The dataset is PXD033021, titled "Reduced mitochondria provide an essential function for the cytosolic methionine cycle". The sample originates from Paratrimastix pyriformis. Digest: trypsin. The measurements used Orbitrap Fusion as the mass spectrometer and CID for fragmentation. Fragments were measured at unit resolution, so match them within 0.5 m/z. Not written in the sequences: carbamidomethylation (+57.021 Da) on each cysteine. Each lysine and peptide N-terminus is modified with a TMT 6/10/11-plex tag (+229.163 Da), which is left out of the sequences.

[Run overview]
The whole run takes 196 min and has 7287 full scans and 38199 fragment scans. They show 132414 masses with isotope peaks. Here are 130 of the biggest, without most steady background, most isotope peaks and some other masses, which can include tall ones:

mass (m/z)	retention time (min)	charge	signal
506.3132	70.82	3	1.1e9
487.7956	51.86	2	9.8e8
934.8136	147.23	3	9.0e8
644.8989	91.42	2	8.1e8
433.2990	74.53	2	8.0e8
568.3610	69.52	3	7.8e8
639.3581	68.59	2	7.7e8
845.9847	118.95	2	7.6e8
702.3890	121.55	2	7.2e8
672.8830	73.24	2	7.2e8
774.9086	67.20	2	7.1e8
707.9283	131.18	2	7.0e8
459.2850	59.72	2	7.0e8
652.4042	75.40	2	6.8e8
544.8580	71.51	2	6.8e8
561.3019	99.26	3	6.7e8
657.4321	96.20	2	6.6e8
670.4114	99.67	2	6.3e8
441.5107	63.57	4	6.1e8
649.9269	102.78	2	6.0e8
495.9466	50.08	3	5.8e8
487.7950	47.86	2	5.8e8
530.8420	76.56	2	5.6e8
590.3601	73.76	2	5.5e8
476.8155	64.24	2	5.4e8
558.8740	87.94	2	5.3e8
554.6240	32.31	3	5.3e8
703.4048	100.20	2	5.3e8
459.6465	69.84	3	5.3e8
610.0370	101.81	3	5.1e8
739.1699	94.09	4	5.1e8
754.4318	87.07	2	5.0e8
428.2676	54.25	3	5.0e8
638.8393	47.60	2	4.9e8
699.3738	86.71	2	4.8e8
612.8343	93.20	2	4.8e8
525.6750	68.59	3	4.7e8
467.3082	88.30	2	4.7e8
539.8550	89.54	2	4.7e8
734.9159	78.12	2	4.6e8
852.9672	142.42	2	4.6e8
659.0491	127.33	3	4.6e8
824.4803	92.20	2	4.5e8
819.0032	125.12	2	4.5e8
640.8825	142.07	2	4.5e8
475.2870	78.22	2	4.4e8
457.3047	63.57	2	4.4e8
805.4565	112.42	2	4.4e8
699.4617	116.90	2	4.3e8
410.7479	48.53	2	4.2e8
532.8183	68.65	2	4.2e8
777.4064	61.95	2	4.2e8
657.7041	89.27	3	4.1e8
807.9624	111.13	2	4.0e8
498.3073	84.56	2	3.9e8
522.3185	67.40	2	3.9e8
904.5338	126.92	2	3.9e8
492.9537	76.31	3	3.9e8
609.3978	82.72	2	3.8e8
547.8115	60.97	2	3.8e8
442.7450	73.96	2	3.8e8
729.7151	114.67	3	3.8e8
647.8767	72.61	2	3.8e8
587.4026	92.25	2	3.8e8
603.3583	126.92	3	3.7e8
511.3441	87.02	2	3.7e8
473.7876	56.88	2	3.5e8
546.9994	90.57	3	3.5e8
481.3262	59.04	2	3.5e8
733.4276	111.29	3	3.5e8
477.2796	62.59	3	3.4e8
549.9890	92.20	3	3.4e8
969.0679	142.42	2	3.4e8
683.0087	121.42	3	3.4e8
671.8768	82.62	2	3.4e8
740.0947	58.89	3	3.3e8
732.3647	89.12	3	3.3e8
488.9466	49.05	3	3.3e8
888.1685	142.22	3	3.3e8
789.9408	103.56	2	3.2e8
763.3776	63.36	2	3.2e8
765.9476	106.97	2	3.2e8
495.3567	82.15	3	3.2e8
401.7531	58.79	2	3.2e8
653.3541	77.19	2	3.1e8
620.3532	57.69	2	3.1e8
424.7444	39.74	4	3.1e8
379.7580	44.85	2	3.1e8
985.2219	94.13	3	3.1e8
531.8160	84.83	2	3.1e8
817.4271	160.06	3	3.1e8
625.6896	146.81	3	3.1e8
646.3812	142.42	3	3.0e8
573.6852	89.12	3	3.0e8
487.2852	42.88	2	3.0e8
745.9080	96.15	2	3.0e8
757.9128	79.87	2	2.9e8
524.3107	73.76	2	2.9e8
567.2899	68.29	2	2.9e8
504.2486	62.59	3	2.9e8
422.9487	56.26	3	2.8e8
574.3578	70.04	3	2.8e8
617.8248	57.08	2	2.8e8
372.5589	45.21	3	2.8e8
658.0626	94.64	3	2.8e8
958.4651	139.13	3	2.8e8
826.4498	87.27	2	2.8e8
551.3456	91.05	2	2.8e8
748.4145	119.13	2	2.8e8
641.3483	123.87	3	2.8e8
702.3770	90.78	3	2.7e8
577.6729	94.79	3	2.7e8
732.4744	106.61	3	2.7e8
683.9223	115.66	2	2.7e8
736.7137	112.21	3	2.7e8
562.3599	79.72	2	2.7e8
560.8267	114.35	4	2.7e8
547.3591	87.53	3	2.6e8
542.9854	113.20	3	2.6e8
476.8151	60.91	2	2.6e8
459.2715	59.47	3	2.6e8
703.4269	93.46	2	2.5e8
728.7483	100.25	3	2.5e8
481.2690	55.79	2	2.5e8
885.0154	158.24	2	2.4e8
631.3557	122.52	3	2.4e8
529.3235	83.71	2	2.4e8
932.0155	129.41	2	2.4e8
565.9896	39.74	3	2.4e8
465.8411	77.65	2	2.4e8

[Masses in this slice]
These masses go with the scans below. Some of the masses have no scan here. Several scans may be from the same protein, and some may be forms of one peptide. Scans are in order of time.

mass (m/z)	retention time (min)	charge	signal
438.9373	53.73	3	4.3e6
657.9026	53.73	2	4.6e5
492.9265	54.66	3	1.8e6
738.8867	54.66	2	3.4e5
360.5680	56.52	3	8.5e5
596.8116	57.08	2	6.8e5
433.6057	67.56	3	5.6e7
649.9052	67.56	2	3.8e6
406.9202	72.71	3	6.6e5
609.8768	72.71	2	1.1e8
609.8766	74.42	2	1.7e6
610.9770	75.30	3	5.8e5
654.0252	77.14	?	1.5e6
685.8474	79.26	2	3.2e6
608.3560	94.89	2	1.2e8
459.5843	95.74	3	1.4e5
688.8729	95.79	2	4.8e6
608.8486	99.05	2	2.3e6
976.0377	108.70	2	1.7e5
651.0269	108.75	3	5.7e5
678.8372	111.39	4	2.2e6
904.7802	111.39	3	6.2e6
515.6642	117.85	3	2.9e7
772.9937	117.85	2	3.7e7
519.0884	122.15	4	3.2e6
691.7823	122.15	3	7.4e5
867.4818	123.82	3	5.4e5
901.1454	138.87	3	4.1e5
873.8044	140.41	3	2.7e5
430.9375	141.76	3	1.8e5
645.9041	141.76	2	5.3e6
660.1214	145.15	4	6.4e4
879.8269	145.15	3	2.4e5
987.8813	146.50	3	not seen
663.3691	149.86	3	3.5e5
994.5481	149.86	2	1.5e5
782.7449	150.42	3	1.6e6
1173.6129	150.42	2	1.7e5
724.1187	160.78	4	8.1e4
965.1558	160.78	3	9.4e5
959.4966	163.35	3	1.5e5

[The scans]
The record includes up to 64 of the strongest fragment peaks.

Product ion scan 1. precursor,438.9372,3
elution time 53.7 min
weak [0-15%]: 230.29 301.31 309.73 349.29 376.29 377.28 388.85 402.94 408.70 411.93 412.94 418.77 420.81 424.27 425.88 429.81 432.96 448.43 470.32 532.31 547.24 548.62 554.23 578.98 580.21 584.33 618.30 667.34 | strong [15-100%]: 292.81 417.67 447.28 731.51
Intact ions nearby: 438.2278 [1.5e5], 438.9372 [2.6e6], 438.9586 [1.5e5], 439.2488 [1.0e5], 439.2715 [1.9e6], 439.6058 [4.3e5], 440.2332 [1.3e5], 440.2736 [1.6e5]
Rank 1: VM[+15.9949]AALHAK
Assignment confidence: near certain, 99%
Peaks accounted for:
mz,ion
376.29,y1
447.28,y2
584.33,y3
292.81,y3^2
349.29,y4^2
547.24,b3
618.30,b4
731.51,b5
470.32,b7^2
432.96,precursor-18^3
377.28,y1 13C
448.43,y2 13C

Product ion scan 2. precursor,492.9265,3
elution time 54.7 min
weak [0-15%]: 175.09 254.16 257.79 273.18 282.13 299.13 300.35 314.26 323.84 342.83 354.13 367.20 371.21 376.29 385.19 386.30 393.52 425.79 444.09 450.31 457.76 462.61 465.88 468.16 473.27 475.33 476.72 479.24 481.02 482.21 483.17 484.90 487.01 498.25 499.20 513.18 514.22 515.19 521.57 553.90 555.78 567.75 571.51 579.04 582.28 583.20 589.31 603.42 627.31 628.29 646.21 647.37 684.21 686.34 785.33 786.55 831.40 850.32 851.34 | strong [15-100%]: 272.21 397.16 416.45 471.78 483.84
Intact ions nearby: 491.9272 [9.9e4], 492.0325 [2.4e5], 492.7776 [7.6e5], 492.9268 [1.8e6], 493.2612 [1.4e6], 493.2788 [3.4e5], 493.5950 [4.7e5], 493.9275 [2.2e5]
Rank 1: HFLGM[+15.9949]M[+15.9949]QVPR
Assignment confidence: near certain, 99%
Peaks accounted for:
mz,ion
175.09,y1
272.21,y2
371.21,y3
499.20,y4
646.21,y5
397.16,y6^2
850.32,y7
425.79,y7^2
555.78,y9^2
367.20,b1
514.22,b2
627.31,b3
342.83,b4^2
831.40,b5
416.45,b5^2
553.90,b7^2
603.42,b8^2
487.01,precursor-18^3
515.19,b2 13C
628.29,b3 13C
647.37,y5 13C
851.34,y7 13C

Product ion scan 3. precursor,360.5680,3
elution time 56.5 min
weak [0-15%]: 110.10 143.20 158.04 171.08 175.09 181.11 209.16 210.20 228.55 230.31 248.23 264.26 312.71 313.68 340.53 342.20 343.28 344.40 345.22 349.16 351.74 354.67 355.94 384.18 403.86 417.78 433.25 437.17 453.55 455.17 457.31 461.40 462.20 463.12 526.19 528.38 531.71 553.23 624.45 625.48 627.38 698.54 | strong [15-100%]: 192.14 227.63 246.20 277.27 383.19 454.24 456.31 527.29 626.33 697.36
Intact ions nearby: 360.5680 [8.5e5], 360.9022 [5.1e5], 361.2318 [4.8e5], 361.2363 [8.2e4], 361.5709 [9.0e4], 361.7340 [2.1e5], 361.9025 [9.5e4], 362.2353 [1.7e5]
Rank 1: LLAVAHAR
Assignment confidence: near certain, 99%
Peaks accounted for:
mz,ion
175.09,y1
246.20,y2
383.19,y3
192.14,y3^2
454.24,y4
227.63,y4^2
553.23,y5
277.27,y5^2
624.45,y6
312.71,y6^2
343.28,b1
456.31,b2
527.29,b3
626.33,b4
313.68,b4^2
697.36,b5
349.16,b5^2
417.78,b6^2
453.55,b7^2
354.67,precursor-18^3
110.10,H immonium
384.18,y3 13C
455.17,y4 13C
457.31,b2 13C
528.38,b3 13C
625.48,y6 13C
627.38,b4 13C
698.54,b5 13C

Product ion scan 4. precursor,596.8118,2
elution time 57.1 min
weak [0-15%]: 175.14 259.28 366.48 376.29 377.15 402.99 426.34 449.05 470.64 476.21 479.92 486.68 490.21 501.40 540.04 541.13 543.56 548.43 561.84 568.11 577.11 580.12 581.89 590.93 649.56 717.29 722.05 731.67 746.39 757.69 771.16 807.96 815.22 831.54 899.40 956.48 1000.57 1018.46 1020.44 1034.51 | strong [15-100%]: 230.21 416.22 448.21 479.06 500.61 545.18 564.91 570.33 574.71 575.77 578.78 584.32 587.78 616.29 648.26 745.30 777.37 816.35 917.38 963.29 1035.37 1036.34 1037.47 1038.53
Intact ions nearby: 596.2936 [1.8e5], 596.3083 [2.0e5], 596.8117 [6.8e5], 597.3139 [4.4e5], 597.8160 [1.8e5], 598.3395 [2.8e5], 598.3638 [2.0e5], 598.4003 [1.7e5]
Rank 1: WEAEATTR
Assignment confidence: near certain, 99%
Peaks accounted for:
mz,ion
175.14,y1
377.15,y3
448.21,y4
577.11,y5
648.26,y6
777.37,y7
416.22,b1
545.18,b2
616.29,b3
745.30,b4
816.35,b5
917.38,b6
1018.46,b7
899.40,b6-18
717.29,a4
587.78,precursor-18^2
449.05,y4 13C
746.39,b4 13C

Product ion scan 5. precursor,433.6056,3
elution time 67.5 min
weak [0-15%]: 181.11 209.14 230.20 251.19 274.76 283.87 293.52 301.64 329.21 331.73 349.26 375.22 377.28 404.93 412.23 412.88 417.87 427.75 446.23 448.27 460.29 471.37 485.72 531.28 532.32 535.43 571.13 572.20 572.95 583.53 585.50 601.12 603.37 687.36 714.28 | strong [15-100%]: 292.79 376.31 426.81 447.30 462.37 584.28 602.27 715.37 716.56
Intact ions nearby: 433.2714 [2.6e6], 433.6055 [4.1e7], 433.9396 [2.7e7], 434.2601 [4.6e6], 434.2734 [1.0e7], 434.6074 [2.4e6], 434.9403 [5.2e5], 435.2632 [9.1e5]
Compared with scan 1, this peptide measures about 15.99 Da lighter. The peaks in common include scan 1's y1, y2 and y3. Shifted by that mass, divided by the ion's charge: that scan's b3 to 531.28, b4 to 602.27, b5 to 715.37, b7^2 to 462.37.
Rank 1: VMAALHAK
Assignment confidence: near certain, 99%
Peaks accounted for:
mz,ion
376.31,y1
447.30,y2
584.28,y3
531.28,b3
602.27,b4
715.37,b5
426.81,b6^2
462.37,b7^2
292.79,b4-18^2 or y3^2
377.28,y1 13C
448.27,y2 13C
532.32,b3 13C
603.37,b4 13C
716.56,b5 13C

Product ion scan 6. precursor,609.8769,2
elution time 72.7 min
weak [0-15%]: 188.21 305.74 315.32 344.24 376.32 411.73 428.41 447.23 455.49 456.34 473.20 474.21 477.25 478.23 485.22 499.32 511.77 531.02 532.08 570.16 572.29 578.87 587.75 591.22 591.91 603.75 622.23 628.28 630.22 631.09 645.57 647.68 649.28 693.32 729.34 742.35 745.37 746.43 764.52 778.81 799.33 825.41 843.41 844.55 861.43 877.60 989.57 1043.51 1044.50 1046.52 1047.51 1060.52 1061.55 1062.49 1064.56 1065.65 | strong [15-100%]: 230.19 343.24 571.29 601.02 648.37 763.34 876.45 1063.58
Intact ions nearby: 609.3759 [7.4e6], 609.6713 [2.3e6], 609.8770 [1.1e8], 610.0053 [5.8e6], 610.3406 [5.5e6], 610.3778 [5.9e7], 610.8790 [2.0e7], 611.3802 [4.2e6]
Rank 1: LLDGNTK
Assignment confidence: near certain, 99%
Peaks accounted for:
mz,ion
376.32,y1
477.25,y2
591.22,y3
648.37,y4
763.34,y5
876.45,y6
343.24,b1
456.34,b2
571.29,b3
742.35,b5
843.41,b6
315.32,a1
428.41,a2
601.02,precursor-18^2
478.23,y2 13C
572.29,b3 13C
649.28,y4 13C
764.52,y5 13C
844.55,b6 13C
877.60,y6 13C

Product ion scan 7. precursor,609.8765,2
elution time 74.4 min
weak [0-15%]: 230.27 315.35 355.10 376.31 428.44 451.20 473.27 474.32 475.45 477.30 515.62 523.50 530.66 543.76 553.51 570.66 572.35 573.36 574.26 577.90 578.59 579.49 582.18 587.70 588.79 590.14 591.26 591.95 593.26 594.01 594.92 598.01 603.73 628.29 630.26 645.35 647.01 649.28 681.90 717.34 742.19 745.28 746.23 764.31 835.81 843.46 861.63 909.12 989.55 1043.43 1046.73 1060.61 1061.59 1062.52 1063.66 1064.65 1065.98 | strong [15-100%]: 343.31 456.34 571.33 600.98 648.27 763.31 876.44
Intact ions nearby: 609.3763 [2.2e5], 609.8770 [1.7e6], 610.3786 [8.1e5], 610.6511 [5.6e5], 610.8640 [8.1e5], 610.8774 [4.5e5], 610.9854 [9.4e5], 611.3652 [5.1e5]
Same precursor as scan 6, but 2 min later. Shared peaks include scan 6's b2, b3, b6, y1, y2, y4, y5 and y6.
Rank 1: LLDGNTK
Assignment confidence: near certain, 99%
Peaks accounted for:
mz,ion
376.31,y1
477.30,y2
648.27,y4
763.31,y5
876.44,y6
343.31,b1
456.34,b2
571.33,b3
843.46,b6
574.26,y3-17
315.35,a1
428.44,a2
600.98,precursor-18^2
572.35,b3 13C
649.28,y4 13C
764.31,y5 13C

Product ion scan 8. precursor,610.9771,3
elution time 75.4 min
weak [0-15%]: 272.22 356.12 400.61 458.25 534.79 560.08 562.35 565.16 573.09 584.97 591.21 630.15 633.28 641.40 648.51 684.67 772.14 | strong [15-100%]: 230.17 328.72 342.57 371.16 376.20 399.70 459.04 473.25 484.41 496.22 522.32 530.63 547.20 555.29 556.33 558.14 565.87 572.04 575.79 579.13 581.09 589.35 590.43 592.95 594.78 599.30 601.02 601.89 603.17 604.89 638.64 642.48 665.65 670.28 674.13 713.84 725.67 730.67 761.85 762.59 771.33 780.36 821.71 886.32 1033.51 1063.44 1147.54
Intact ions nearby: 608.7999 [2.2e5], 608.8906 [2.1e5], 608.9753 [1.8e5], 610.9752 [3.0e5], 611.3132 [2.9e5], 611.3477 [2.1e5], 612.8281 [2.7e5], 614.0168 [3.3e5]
Rank 1: ESTHNFDTDALVPR
Assignment confidence: near certain, 99%
Peaks accounted for:
mz,ion
272.22,y2
371.16,y3
555.29,y5
670.28,y6
771.33,y7
886.32,y8
1033.51,y9
1147.54,y10
547.20,b3
342.57,b4^2
399.70,b5^2
473.25,b6^2
530.63,b7^2
581.09,b8^2
638.64,b9^2
674.13,b10^2
730.67,b11^2
780.36,b12^2 or b5-18
604.89,precursor-18^3
556.33,y5 13C
772.14,y7 13C

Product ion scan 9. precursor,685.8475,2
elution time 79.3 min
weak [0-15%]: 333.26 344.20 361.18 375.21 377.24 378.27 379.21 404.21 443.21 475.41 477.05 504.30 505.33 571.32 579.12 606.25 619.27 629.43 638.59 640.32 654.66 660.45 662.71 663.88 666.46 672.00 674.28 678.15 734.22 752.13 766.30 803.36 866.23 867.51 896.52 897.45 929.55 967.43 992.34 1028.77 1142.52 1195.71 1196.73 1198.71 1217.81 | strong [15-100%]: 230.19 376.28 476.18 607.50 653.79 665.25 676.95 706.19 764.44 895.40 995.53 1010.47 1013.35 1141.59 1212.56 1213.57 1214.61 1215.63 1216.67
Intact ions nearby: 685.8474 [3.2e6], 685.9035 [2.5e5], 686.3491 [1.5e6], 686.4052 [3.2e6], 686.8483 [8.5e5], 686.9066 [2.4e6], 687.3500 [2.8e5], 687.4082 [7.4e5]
Rank 1: MDMVCEK
Assignment confidence: near certain, 99%
Peaks accounted for:
mz,ion
376.28,y1
505.33,y2
665.25,y3
764.44,y4
895.40,y5
1010.47,y6
361.18,b1
476.18,b2
706.19,b4
866.23,b5
995.53,b6
333.26,a1
967.43,a6
676.95,precursor-18^2
377.24,y1 13C
477.05,b2 13C
896.52,y5 13C

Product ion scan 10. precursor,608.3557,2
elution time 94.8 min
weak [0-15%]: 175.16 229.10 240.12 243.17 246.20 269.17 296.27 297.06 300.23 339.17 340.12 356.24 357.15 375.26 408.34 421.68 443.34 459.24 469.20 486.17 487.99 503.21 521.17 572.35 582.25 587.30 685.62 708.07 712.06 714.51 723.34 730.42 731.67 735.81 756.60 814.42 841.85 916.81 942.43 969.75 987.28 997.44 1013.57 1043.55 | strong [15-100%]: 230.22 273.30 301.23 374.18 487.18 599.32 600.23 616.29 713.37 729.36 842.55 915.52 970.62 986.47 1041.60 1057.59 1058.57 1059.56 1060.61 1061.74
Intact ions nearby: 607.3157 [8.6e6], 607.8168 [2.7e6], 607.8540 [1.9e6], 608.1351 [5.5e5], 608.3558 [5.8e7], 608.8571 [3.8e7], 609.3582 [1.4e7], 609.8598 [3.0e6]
Rank 1: AWLLEQAR
Assignment confidence: near certain, 99%
Peaks accounted for:
mz,ion
175.16,y1
246.20,y2
374.18,y3
503.21,y4
616.29,y5
729.36,y6
915.52,y7
301.23,b1
487.18,b2
600.23,b3
713.37,b4
842.55,b5
970.62,b6
1041.60,b7
229.10,y2-17
357.15,y3-17
486.17,y4-17
469.20,b2-18
582.25,b3-18
273.30,a1
459.24,a2
572.35,a3
814.42,a5
1013.57,a7
375.26,y3 13C
487.99,b2 13C
714.51,b4 13C
730.42,y6 13C

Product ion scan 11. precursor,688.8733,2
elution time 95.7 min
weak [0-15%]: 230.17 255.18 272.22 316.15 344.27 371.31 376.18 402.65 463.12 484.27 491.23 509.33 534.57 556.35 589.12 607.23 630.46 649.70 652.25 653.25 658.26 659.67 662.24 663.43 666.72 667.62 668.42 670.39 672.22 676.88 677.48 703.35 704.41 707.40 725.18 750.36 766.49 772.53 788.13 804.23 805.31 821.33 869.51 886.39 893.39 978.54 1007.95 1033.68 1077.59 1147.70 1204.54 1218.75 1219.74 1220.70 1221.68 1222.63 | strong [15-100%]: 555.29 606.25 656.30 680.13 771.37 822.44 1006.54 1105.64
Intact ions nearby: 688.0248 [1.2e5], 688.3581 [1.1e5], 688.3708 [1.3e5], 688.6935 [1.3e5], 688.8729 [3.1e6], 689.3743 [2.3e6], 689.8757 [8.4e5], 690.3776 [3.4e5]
Relative to scan 8, this peptide measures about 454.18 Da lighter. Recurring here: scan 8's y2, y3, y5, y6, y7, y8 and y9.
Rank 1: NFDTDALVPR
Assignment confidence: near certain, 99%
Peaks accounted for:
mz,ion
272.22,y2
371.31,y3
555.29,y5
670.39,y6
771.37,y7
886.39,y8
1033.68,y9
344.27,b1
491.23,b2
606.25,b3
822.44,b5
893.39,b6
1006.54,b7
1105.64,b8
255.18,y2-17
805.31,b5-17
680.13,precursor-18^2
556.35,y5 13C
607.23,b3 13C
772.53,y7 13C

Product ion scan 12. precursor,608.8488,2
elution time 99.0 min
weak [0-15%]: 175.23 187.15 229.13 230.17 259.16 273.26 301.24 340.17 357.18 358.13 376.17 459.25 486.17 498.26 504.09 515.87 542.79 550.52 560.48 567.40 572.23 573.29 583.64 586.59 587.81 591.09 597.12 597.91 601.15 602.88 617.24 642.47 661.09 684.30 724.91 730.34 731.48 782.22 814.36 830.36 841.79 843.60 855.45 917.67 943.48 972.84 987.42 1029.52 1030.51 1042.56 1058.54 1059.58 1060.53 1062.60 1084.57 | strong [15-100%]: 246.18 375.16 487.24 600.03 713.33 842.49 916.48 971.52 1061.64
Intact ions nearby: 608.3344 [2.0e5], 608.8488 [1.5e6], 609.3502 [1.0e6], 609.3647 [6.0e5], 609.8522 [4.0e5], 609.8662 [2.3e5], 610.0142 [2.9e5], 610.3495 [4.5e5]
Relative to scan 10, this peptide measures about 0.99 Da heavier. The peaks in common include scan 10's b1, b2, b5, y1 and y2.
Rank 1: AWLLEQ[+0.9840]AR
Assignment confidence: near certain, 99%
Peaks accounted for:
mz,ion
175.23,y1
246.18,y2
375.16,y3
617.24,y5
730.34,y6
916.48,y7
301.24,b1
487.24,b2
842.49,b5
971.52,b6
1042.56,b7
229.13,y2-17
486.17,y4-18
273.26,a1
459.25,a2
943.48,a6
713.33,y6-17 or b4
600.03,precursor-18^2
376.17,y3 13C
731.48,y6 13C
843.60,b5 13C
917.67,y7 13C

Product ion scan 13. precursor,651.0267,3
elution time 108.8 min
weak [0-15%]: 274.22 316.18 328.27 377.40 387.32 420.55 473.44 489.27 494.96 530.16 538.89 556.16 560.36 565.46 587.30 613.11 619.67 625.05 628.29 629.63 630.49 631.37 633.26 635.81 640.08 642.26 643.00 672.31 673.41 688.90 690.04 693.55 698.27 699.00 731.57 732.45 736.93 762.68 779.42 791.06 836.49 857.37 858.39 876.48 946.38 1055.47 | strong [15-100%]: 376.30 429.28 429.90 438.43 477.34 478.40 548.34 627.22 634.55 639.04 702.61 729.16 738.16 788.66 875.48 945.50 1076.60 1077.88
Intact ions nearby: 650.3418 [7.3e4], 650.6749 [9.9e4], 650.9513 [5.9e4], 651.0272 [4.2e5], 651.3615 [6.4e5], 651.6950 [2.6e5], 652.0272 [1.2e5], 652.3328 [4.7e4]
Rank 1: VVMITGDMPETATK
Assignment confidence: near certain, 99%
Peaks accounted for:
mz,ion
376.30,y1
477.34,y2
548.34,y3
875.48,y6
438.43,y6^2
672.31,b4
945.50,b7
473.44,b7^2
1076.60,b8
538.89,b8^2
587.30,b9^2
702.61,b11^2
738.16,b12^2
788.66,b13^2
858.39,y6-17
693.55,b11-18^2
729.16,b12-18^2
779.42,b13-18^2
631.37,y4-18 or y10-18^2
377.40,y1 13C
478.40,y2 13C
673.41,b4 13C
876.48,y6 13C
946.38,b7 13C

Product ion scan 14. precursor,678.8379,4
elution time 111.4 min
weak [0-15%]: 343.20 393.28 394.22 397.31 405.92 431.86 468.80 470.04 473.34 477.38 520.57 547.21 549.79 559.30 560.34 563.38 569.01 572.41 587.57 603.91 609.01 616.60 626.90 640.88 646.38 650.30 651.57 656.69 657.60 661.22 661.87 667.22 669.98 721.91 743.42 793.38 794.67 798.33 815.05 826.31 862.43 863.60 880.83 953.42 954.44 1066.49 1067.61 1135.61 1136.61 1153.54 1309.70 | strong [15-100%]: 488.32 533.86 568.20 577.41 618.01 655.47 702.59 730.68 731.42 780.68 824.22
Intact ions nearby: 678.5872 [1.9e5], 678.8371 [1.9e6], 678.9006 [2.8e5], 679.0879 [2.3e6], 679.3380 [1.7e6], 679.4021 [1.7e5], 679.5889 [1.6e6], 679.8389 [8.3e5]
Rank 1: YPGMDCISVGPYMTDVHSPK
Assignment confidence: near certain, 99%
Peaks accounted for:
mz,ion
702.59,y10^2
468.80,y10^3
730.68,y11^2
780.68,y12^2
824.22,y13^2
549.79,y13^3
880.83,y14^2
587.57,y14^3
640.88,y15^3
393.28,b1
793.38,b5
953.42,b6
1066.49,b7
533.86,b7^2
577.41,b8^2
626.90,b9^2
655.47,b10^2
1135.61,b8-18
394.22,b1 13C
954.44,b6 13C
1067.61,b7 13C
1136.61,b8-18 13C

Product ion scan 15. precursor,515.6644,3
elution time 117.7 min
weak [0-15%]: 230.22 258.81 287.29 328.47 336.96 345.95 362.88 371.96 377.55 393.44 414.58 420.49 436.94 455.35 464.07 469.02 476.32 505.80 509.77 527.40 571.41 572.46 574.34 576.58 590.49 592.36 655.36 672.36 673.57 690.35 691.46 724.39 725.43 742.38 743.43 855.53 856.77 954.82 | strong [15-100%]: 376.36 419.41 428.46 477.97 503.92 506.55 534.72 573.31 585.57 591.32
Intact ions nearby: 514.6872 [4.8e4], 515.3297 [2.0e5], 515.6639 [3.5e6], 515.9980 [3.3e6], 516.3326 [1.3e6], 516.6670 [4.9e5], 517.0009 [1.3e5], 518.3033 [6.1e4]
Rank 1: ALLQSLVGGTK
Assignment confidence: near certain, 99%
Peaks accounted for:
mz,ion
376.36,y1
591.32,y4
690.35,y5
345.95,y5^2
655.36,b4
742.38,b5
371.96,b5^2
855.53,b6
428.46,b6^2
477.97,b7^2
506.55,b8^2
534.72,b9^2
585.57,b10^2
573.31,y4-18
672.36,y5-18
336.96,y5-18^2
724.39,b5-18
362.88,b5-18^2
419.41,b6-18^2
377.55,y1 13C
574.34,y4-18 13C
592.36,y4 13C
691.46,y5 13C
725.43,b5-18 13C
743.43,b5 13C

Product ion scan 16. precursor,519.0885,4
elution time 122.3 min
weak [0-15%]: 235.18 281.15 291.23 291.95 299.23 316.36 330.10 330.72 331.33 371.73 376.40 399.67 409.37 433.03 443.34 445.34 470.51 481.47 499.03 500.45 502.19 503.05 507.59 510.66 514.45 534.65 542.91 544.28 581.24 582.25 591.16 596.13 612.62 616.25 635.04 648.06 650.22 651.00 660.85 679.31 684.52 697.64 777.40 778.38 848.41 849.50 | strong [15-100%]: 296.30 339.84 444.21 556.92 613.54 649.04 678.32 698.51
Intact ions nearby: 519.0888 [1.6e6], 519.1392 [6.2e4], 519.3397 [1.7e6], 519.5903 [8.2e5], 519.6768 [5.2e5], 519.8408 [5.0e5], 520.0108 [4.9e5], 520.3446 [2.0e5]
Rank 1: KALDLILAVPHGVLR
Assignment confidence: near certain, 99%
Peaks accounted for:
mz,ion
444.21,y4
581.24,y5
291.23,y5^2
678.32,y6
339.84,y6^2
777.40,y7
481.47,y9^2
500.45,b5^2
556.92,b6^2
613.54,b7^2
649.04,b8^2
698.51,b9^2
445.34,y4 13C
582.25,y5 13C
679.31,y6 13C
778.38,y7 13C

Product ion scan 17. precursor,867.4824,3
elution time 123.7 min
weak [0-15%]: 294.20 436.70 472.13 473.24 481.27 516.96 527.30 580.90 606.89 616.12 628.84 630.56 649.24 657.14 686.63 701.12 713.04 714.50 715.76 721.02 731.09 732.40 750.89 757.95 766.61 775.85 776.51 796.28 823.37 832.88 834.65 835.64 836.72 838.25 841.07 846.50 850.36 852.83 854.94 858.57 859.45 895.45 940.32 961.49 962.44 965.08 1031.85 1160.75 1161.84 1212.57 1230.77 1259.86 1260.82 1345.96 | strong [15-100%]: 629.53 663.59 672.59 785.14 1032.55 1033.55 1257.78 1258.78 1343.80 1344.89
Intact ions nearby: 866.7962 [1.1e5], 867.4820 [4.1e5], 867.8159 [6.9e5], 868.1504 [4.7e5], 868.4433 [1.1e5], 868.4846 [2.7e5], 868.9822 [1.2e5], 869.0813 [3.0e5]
Rank 1: EIPYTGAAPTLPPPAPTGLPAPSR
Assignment confidence: very likely, 90%
Peaks accounted for:
mz,ion
527.30,y5
895.45,y9
1160.75,y12
580.90,y12^2
1257.78,y13
629.53,y13^2
785.14,y16^2
732.40,b4
961.49,b7
481.27,b7^2
1032.55,b8
516.96,b8^2
1230.77,b10
616.12,b10^2
1343.80,b11
672.59,b11^2
721.02,b12^2
714.50,b4-18
1033.55,b8 13C
1161.84,y12 13C
1258.78,y13 13C
1344.89,b11 13C

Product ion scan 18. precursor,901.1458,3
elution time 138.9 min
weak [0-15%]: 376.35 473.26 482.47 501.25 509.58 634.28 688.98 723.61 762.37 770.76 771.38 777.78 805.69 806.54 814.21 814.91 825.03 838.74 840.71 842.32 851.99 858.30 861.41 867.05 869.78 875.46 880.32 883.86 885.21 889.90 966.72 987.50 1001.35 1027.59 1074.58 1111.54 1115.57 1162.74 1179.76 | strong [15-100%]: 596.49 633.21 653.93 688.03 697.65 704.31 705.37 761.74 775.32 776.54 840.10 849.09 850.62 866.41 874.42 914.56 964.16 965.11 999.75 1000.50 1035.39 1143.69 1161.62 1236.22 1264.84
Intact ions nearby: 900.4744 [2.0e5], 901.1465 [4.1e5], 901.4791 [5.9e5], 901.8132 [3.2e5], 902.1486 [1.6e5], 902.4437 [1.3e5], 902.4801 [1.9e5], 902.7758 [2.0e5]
Rank 1: EAAHLVLLDDSFSSIVAACQLGR
Assignment confidence: near certain, 99%
Peaks accounted for:
mz,ion
473.26,y4
633.21,y5
704.31,y6
775.32,y7
874.42,y8
987.50,y9
1074.58,y10
1161.62,y11
869.78,y16^2
501.25,b3
376.35,b5^2
482.47,b7^2
596.49,b9^2
653.93,b10^2
771.38,b12^2
814.91,b13^2
914.56,b15^2
964.16,b16^2
999.75,b17^2
1035.39,b18^2
1115.57,b19^2
849.09,b14-18^2
634.28,y5 13C
705.37,y6 13C
875.46,y8 13C
1162.74,y11 13C

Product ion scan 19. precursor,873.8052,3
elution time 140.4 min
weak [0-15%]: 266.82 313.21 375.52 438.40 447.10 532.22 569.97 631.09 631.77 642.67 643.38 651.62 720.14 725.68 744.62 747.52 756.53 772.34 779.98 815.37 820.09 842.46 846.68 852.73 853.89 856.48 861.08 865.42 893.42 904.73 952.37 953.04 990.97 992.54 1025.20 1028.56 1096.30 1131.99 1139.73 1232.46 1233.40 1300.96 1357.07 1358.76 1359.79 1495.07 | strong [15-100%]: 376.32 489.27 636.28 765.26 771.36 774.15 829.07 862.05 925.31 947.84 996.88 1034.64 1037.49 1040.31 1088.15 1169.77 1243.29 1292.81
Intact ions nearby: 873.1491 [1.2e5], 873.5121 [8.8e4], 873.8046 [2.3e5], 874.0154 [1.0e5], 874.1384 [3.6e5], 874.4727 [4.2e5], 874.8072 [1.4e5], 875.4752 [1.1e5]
Rank 1: QALNDVPFEDWFLAPDKR
Assignment confidence: long shot, 30%
Peaks accounted for:
mz,ion
532.22,y2
266.82,y2^2
815.37,y5
925.31,y13^2
1096.30,y16^2
771.36,b5
846.68,b12^2
842.46,a6
772.34,b5 13C

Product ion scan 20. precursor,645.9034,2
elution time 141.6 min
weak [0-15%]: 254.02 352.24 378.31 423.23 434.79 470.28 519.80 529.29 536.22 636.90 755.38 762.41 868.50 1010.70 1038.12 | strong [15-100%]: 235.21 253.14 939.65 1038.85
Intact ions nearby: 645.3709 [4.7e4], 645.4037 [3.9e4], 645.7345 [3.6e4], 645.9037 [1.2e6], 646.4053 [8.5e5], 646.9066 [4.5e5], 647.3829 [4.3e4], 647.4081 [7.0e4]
Rank 1: ALDLILAVPH
Assignment confidence: near certain, 99%
Peaks accounted for:
mz,ion
253.14,y2
352.24,y3
423.23,y4
529.29,b3
755.38,b5
868.50,b6
939.65,b7
1038.85,b8
235.21,y2-18
1010.70,a8
636.90,precursor-18^2

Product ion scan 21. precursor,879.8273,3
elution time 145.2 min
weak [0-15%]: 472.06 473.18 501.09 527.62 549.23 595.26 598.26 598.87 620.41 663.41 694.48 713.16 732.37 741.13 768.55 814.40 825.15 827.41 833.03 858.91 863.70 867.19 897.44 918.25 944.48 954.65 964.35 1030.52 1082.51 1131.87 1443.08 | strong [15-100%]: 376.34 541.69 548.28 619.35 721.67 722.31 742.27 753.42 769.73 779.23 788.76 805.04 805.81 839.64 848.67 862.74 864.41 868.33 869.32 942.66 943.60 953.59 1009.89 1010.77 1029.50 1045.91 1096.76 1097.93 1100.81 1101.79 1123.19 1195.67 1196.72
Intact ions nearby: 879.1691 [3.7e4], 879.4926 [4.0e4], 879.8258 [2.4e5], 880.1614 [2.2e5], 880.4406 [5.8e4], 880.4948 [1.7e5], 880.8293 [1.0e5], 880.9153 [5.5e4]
Rank 1: LHDFPGWLPNMASPLLATAK
Assignment confidence: near certain, 99%
Peaks accounted for:
mz,ion
376.34,y1
548.28,y3
619.35,y4
732.37,y5
942.66,y7
472.06,y7^2
1029.50,y8
1100.81,y9
722.31,y12^2
595.26,b3
742.27,b4
1082.51,b7
1195.67,b8
598.26,b8^2
769.73,b11^2
805.04,b12^2
848.67,b13^2
897.44,b14^2
953.59,b15^2
1009.89,b16^2
1045.91,b17^2
1131.87,b19^2
839.64,b5 or b13-18^2
549.23,y3 13C
620.41,y4 13C
943.60,y7 13C
1196.72,b8 13C

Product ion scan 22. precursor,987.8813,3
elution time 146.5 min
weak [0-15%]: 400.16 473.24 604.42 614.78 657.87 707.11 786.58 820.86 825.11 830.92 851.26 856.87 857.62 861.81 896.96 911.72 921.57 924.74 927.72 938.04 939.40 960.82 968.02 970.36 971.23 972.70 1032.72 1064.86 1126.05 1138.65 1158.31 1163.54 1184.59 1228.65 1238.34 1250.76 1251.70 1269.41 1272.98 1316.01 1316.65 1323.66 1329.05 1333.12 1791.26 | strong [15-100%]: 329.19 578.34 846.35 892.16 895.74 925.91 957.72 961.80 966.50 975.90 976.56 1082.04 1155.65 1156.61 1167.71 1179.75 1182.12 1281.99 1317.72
Rank 1: EFAPSPVTVASPEVAAPALVLGSAAAPGR
Assignment confidence: very likely, 90%
Peaks accounted for:
mz,ion
329.19,y3
400.16,y4
1179.75,y13
1250.76,y14
957.72,b7
707.11,b12^2
820.86,b14^2
856.87,b15^2
892.16,b16^2
1032.72,b19^2
1082.04,b20^2
1138.65,b21^2
1281.99,b25^2
1317.72,b26^2
1158.31,b22-18^2
1272.98,b25-18^2
1228.65,b10 or y27^2
1251.70,y14 13C

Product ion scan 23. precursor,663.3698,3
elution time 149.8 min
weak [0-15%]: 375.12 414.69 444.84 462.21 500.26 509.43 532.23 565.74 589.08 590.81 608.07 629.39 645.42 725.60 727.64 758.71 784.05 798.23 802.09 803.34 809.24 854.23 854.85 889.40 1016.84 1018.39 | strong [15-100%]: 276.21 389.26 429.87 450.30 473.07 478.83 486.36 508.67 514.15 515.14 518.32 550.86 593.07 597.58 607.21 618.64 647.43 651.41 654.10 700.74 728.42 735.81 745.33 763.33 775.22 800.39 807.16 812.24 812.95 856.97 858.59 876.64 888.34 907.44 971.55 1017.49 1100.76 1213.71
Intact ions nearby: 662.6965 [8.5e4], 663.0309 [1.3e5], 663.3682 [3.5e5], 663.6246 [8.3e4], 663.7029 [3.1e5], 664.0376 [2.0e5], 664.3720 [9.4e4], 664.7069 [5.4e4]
Rank 1: FAPAELIEIQEEITR
Assignment confidence: near certain, 99%
Peaks accounted for:
mz,ion
276.21,y2
389.26,y3
518.32,y4
647.43,y5
775.22,y6
888.34,y7
444.84,y7^2
1017.49,y8
565.74,y9^2
745.33,b5
858.59,b6
429.87,b6^2
971.55,b7
486.36,b7^2
1100.76,b8
550.86,b8^2
1213.71,b9
607.21,b9^2
735.81,b11^2
800.39,b12^2
856.97,b13^2
907.44,b14^2
629.39,y5-18
500.26,y4-18 or y8-18^2
889.40,y7 13C
1018.39,y8 13C

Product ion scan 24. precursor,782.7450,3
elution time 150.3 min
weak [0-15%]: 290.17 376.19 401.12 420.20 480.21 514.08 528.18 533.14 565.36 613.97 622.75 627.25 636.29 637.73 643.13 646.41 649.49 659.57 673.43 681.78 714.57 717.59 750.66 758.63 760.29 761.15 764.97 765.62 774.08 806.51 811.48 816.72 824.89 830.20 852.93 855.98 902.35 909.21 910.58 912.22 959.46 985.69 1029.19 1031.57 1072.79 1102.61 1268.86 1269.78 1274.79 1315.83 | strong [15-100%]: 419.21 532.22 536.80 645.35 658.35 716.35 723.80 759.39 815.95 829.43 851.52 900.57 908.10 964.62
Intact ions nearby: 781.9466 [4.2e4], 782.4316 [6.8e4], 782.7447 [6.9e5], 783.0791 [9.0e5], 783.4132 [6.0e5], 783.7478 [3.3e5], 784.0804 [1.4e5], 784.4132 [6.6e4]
Rank 1: TTLGADNGIGDAMALAILEDR
Assignment confidence: near certain, 99%
Peaks accounted for:
mz,ion
290.17,y2
419.21,y3
532.22,y4
645.35,y5
716.35,y6
829.43,y7
900.57,y8
1031.57,y9
1102.61,y10
1274.79,y12
673.43,b5
902.35,b7
959.46,b8
536.80,b9^2
565.36,b10^2
622.75,b11^2
1315.83,b12
658.35,b12^2
723.80,b13^2
759.39,b14^2
815.95,b15^2
851.52,b16^2
908.10,b17^2
964.62,b18^2
1029.19,b19^2
401.12,y3-18
811.48,y7-18
750.66,b14-18^2
420.20,y3 13C
533.14,y4 13C
646.41,y5 13C

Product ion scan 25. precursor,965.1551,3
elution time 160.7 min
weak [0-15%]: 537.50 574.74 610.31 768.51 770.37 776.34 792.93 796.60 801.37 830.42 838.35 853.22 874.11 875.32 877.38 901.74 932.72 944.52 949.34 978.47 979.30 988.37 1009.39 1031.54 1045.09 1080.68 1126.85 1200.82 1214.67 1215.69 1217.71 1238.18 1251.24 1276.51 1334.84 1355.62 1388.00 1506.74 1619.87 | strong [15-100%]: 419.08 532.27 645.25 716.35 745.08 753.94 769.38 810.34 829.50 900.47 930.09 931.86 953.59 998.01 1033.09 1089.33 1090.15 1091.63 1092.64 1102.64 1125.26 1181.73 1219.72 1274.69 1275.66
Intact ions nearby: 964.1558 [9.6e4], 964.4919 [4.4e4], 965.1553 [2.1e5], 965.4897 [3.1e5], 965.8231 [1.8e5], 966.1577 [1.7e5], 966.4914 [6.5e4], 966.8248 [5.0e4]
Against scan 24, the neutral mass is about 547.23 Da heavier. Shared peaks include scan 24's y4, y5, y6, y7, y8, y9, y10 and y12. Shifted by that mass, divided by the ion's charge: scan 24's b8 to 1506.74 (b13 here), b9^2 to 810.34 (b14^2 here), b12^2 to 931.86 (b17^2 here), b14^2 to 1033.09 (b19^2 here), b16^2 to 1125.26 (b21^2 here).
Rank 1: LM[+15.9949]ATNTTLGADN[+0.9840]GIGDAMALAILEDR
Assignment confidence: very likely, 95%
Peaks accounted for:
mz,ion
419.08,y3
532.27,y4
645.25,y5
716.35,y6
829.50,y7
900.47,y8
1031.54,y9
1102.64,y10
1217.71,y11
1274.69,y12
1009.39,y20^2
776.34,b5
877.38,b6
978.47,b7
1091.63,b8
1219.72,b10
610.31,b10^2
1334.84,b11
1506.74,b13
753.94,b13^2
1619.87,b14
810.34,b14^2
931.86,b17^2
1033.09,b19^2
1125.26,b21^2
1181.73,b22^2
1238.18,b23^2
949.34,y19-18^2
745.08,b13-18^2
801.37,b14-18^2
1080.68,b20-18^2
830.42,y7 13C
979.30,b7 13C
1092.64,b8 13C
1275.66,y12 13C

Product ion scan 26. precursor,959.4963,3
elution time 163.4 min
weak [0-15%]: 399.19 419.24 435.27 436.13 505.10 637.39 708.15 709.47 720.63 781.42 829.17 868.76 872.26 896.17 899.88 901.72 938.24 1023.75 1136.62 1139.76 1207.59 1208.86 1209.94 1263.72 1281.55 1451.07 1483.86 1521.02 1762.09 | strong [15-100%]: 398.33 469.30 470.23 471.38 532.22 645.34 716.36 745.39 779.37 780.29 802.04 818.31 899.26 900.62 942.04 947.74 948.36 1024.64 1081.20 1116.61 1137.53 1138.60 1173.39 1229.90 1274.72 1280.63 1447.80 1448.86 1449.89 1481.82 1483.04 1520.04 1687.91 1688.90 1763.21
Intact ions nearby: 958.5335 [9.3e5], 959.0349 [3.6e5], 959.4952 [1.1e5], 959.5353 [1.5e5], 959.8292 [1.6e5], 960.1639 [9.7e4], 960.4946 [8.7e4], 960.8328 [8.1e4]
Relative to scan 24, this peptide measures about 530.25 Da heavier. The peaks in common include scan 24's y3, y4, y5, y6, y8 and y12. Shifted by that mass, divided by the ion's charge: that scan's b9^2 to 802.04 (b14^2 here), b14^2 to 1024.64 (b19^2 here), b15^2 to 1081.20 (b20^2 here), b17^2 to 1173.39 (b22^2 here), b18^2 to 1229.90 (b23^2 here).
Rank 1: LMATNTTLGADNGIGDAMALAILEDR
Assignment confidence: very likely, 90%
Peaks accounted for:
mz,ion
419.24,y3
532.22,y4
645.34,y5
716.36,y6
900.62,y8
1274.72,y12
780.29,y15^2
745.39,b13^2
802.04,b14^2
1024.64,b19^2
1081.20,b20^2
1173.39,b22^2
1229.90,b23^2

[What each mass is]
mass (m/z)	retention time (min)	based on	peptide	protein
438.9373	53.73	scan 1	VM[+15.9949]AALHAK	Aminoacyl-histidine dipeptidase (A0ABQ8UIW2)
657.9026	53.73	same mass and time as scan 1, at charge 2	VM[+15.9949]AALHAK	Aminoacyl-histidine dipeptidase (A0ABQ8UIW2)
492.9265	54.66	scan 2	HFLGM[+15.9949]M[+15.9949]QVPR	Aminoacyl-histidine dipeptidase (A0ABQ8UIW2)
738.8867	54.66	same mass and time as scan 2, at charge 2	HFLGM[+15.9949]M[+15.9949]QVPR	Aminoacyl-histidine dipeptidase (A0ABQ8UIW2)
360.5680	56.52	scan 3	LLAVAHAR	Ion-transporting P-type ATPase (A0ABQ8UD79)
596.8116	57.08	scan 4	WEAEATTR	Heterotrimeric G-protein (A0ABQ8UWC7)
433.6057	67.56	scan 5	VMAALHAK	Aminoacyl-histidine dipeptidase (A0ABQ8UIW2)
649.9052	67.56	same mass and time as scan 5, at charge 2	VMAALHAK	Aminoacyl-histidine dipeptidase (A0ABQ8UIW2)
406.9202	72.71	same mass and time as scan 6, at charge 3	LLDGNTK	Aminoacyl-histidine dipeptidase (A0ABQ8UIW2)
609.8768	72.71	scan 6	LLDGNTK	Aminoacyl-histidine dipeptidase (A0ABQ8UIW2)
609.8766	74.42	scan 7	LLDGNTK	Aminoacyl-histidine dipeptidase (A0ABQ8UIW2)
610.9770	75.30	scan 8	ESTHNFDTDALVPR	Aminoacyl-histidine dipeptidase (A0ABQ8UIW2)
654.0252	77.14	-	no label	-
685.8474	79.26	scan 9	MDMVCEK	Aminoacyl-histidine dipeptidase (A0ABQ8UIW2)
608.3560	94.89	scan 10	AWLLEQAR	Aminoacyl-histidine dipeptidase (A0ABQ8UIW2)
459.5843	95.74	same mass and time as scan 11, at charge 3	NFDTDALVPR	Aminoacyl-histidine dipeptidase (A0ABQ8UIW2)
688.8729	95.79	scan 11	NFDTDALVPR	Aminoacyl-histidine dipeptidase (A0ABQ8UIW2)
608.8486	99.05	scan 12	AWLLEQ[+0.9840]AR	Aminoacyl-histidine dipeptidase (A0ABQ8UIW2)
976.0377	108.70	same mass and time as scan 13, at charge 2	VVMITGDMPETATK	Ion-transporting P-type ATPase (A0ABQ8UD79)
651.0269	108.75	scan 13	VVMITGDMPETATK	Ion-transporting P-type ATPase (A0ABQ8UD79)
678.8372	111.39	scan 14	YPGMDCISVGPYMTDVHSPK	Aminoacyl-histidine dipeptidase (A0ABQ8UIW2)
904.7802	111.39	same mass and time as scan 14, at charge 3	YPGMDCISVGPYMTDVHSPK	Aminoacyl-histidine dipeptidase (A0ABQ8UIW2)
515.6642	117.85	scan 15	ALLQSLVGGTK	Aminoacyl-histidine dipeptidase (A0ABQ8UIW2)
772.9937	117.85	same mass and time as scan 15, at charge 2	ALLQSLVGGTK	Aminoacyl-histidine dipeptidase (A0ABQ8UIW2)
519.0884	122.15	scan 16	KALDLILAVPHGVLR	Aminoacyl-histidine dipeptidase (A0ABQ8UIW2)
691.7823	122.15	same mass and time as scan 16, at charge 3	KALDLILAVPHGVLR	Aminoacyl-histidine dipeptidase (A0ABQ8UIW2)
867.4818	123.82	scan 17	EIPYTGAAPTLPPPAPTGLPAPSR	Major facilitator superfamily (MFS) profile domain-containing protein (A0ABQ8UDY6)
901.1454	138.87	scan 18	EAAHLVLLDDSFSSIVAACQLGR	Ion-transporting P-type ATPase (A0ABQ8UD79)
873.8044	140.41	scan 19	QALNDVPFEDWFLAPDKR (only a guess)	Heterotrimeric G-protein (A0ABQ8UWC7), if the peptide is right
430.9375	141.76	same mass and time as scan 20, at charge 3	ALDLILAVPH	Aminoacyl-histidine dipeptidase (A0ABQ8UIW2)
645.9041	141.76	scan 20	ALDLILAVPH	Aminoacyl-histidine dipeptidase (A0ABQ8UIW2)
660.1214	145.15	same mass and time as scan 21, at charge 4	LHDFPGWLPNMASPLLATAK	Aminoacyl-histidine dipeptidase (A0ABQ8UIW2)
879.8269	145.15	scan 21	LHDFPGWLPNMASPLLATAK	Aminoacyl-histidine dipeptidase (A0ABQ8UIW2)
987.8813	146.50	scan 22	EFAPSPVTVASPEVAAPALVLGSAAAPGR	Major facilitator superfamily (MFS) profile domain-containing protein (A0ABQ8UDY6)
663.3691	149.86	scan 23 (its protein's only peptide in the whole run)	FAPAELIEIQEEITR	Uncharacterized protein (A0ABQ8UMM5) (rests on one peptide)
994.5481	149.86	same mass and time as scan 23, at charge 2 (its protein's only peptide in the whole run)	FAPAELIEIQEEITR	Uncharacterized protein (A0ABQ8UMM5) (rests on one peptide)
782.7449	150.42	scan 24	TTLGADNGIGDAMALAILEDR	Aminoacyl-histidine dipeptidase (A0ABQ8UIW2)
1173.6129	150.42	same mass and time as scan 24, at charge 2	TTLGADNGIGDAMALAILEDR	Aminoacyl-histidine dipeptidase (A0ABQ8UIW2)
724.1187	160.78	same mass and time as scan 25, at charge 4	LM[+15.9949]ATNTTLGADN[+0.9840]GIGDAMALAILEDR	Aminoacyl-histidine dipeptidase (A0ABQ8UIW2)
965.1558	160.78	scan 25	LM[+15.9949]ATNTTLGADN[+0.9840]GIGDAMALAILEDR	Aminoacyl-histidine dipeptidase (A0ABQ8UIW2)
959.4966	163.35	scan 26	LMATNTTLGADNGIGDAMALAILEDR	Aminoacyl-histidine dipeptidase (A0ABQ8UIW2)

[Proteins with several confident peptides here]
- Scans 1, 2, 5, 6, 7, 8, 9, 10, 11, 12, 14, 15, 16, 20, 21, 24, 25 and 26: 14 peptides of Aminoacyl-histidine dipeptidase (PAPYR_4967, A0ABQ8UIW2). These scans cover residues 21-30, 40-47, 83-89, 92-138, 252-262, 284-291, 328-342, 407-426 and 455-474 of its 497 residues.
- Scans 3, 13 and 18: 3 peptides of Ion-transporting P-type ATPase (PAPYR_7381, A0ABQ8UD79). These scans cover residues 589-596, 659-672 and 762-784 of its 1028 residues.
- Scans 17 and 22: 2 peptides of Major facilitator superfamily (MFS) profile domain-containing protein (PAPYR_9444, A0ABQ8UDY6). These scans cover residues 259-282 and 297-325 of its 796 residues.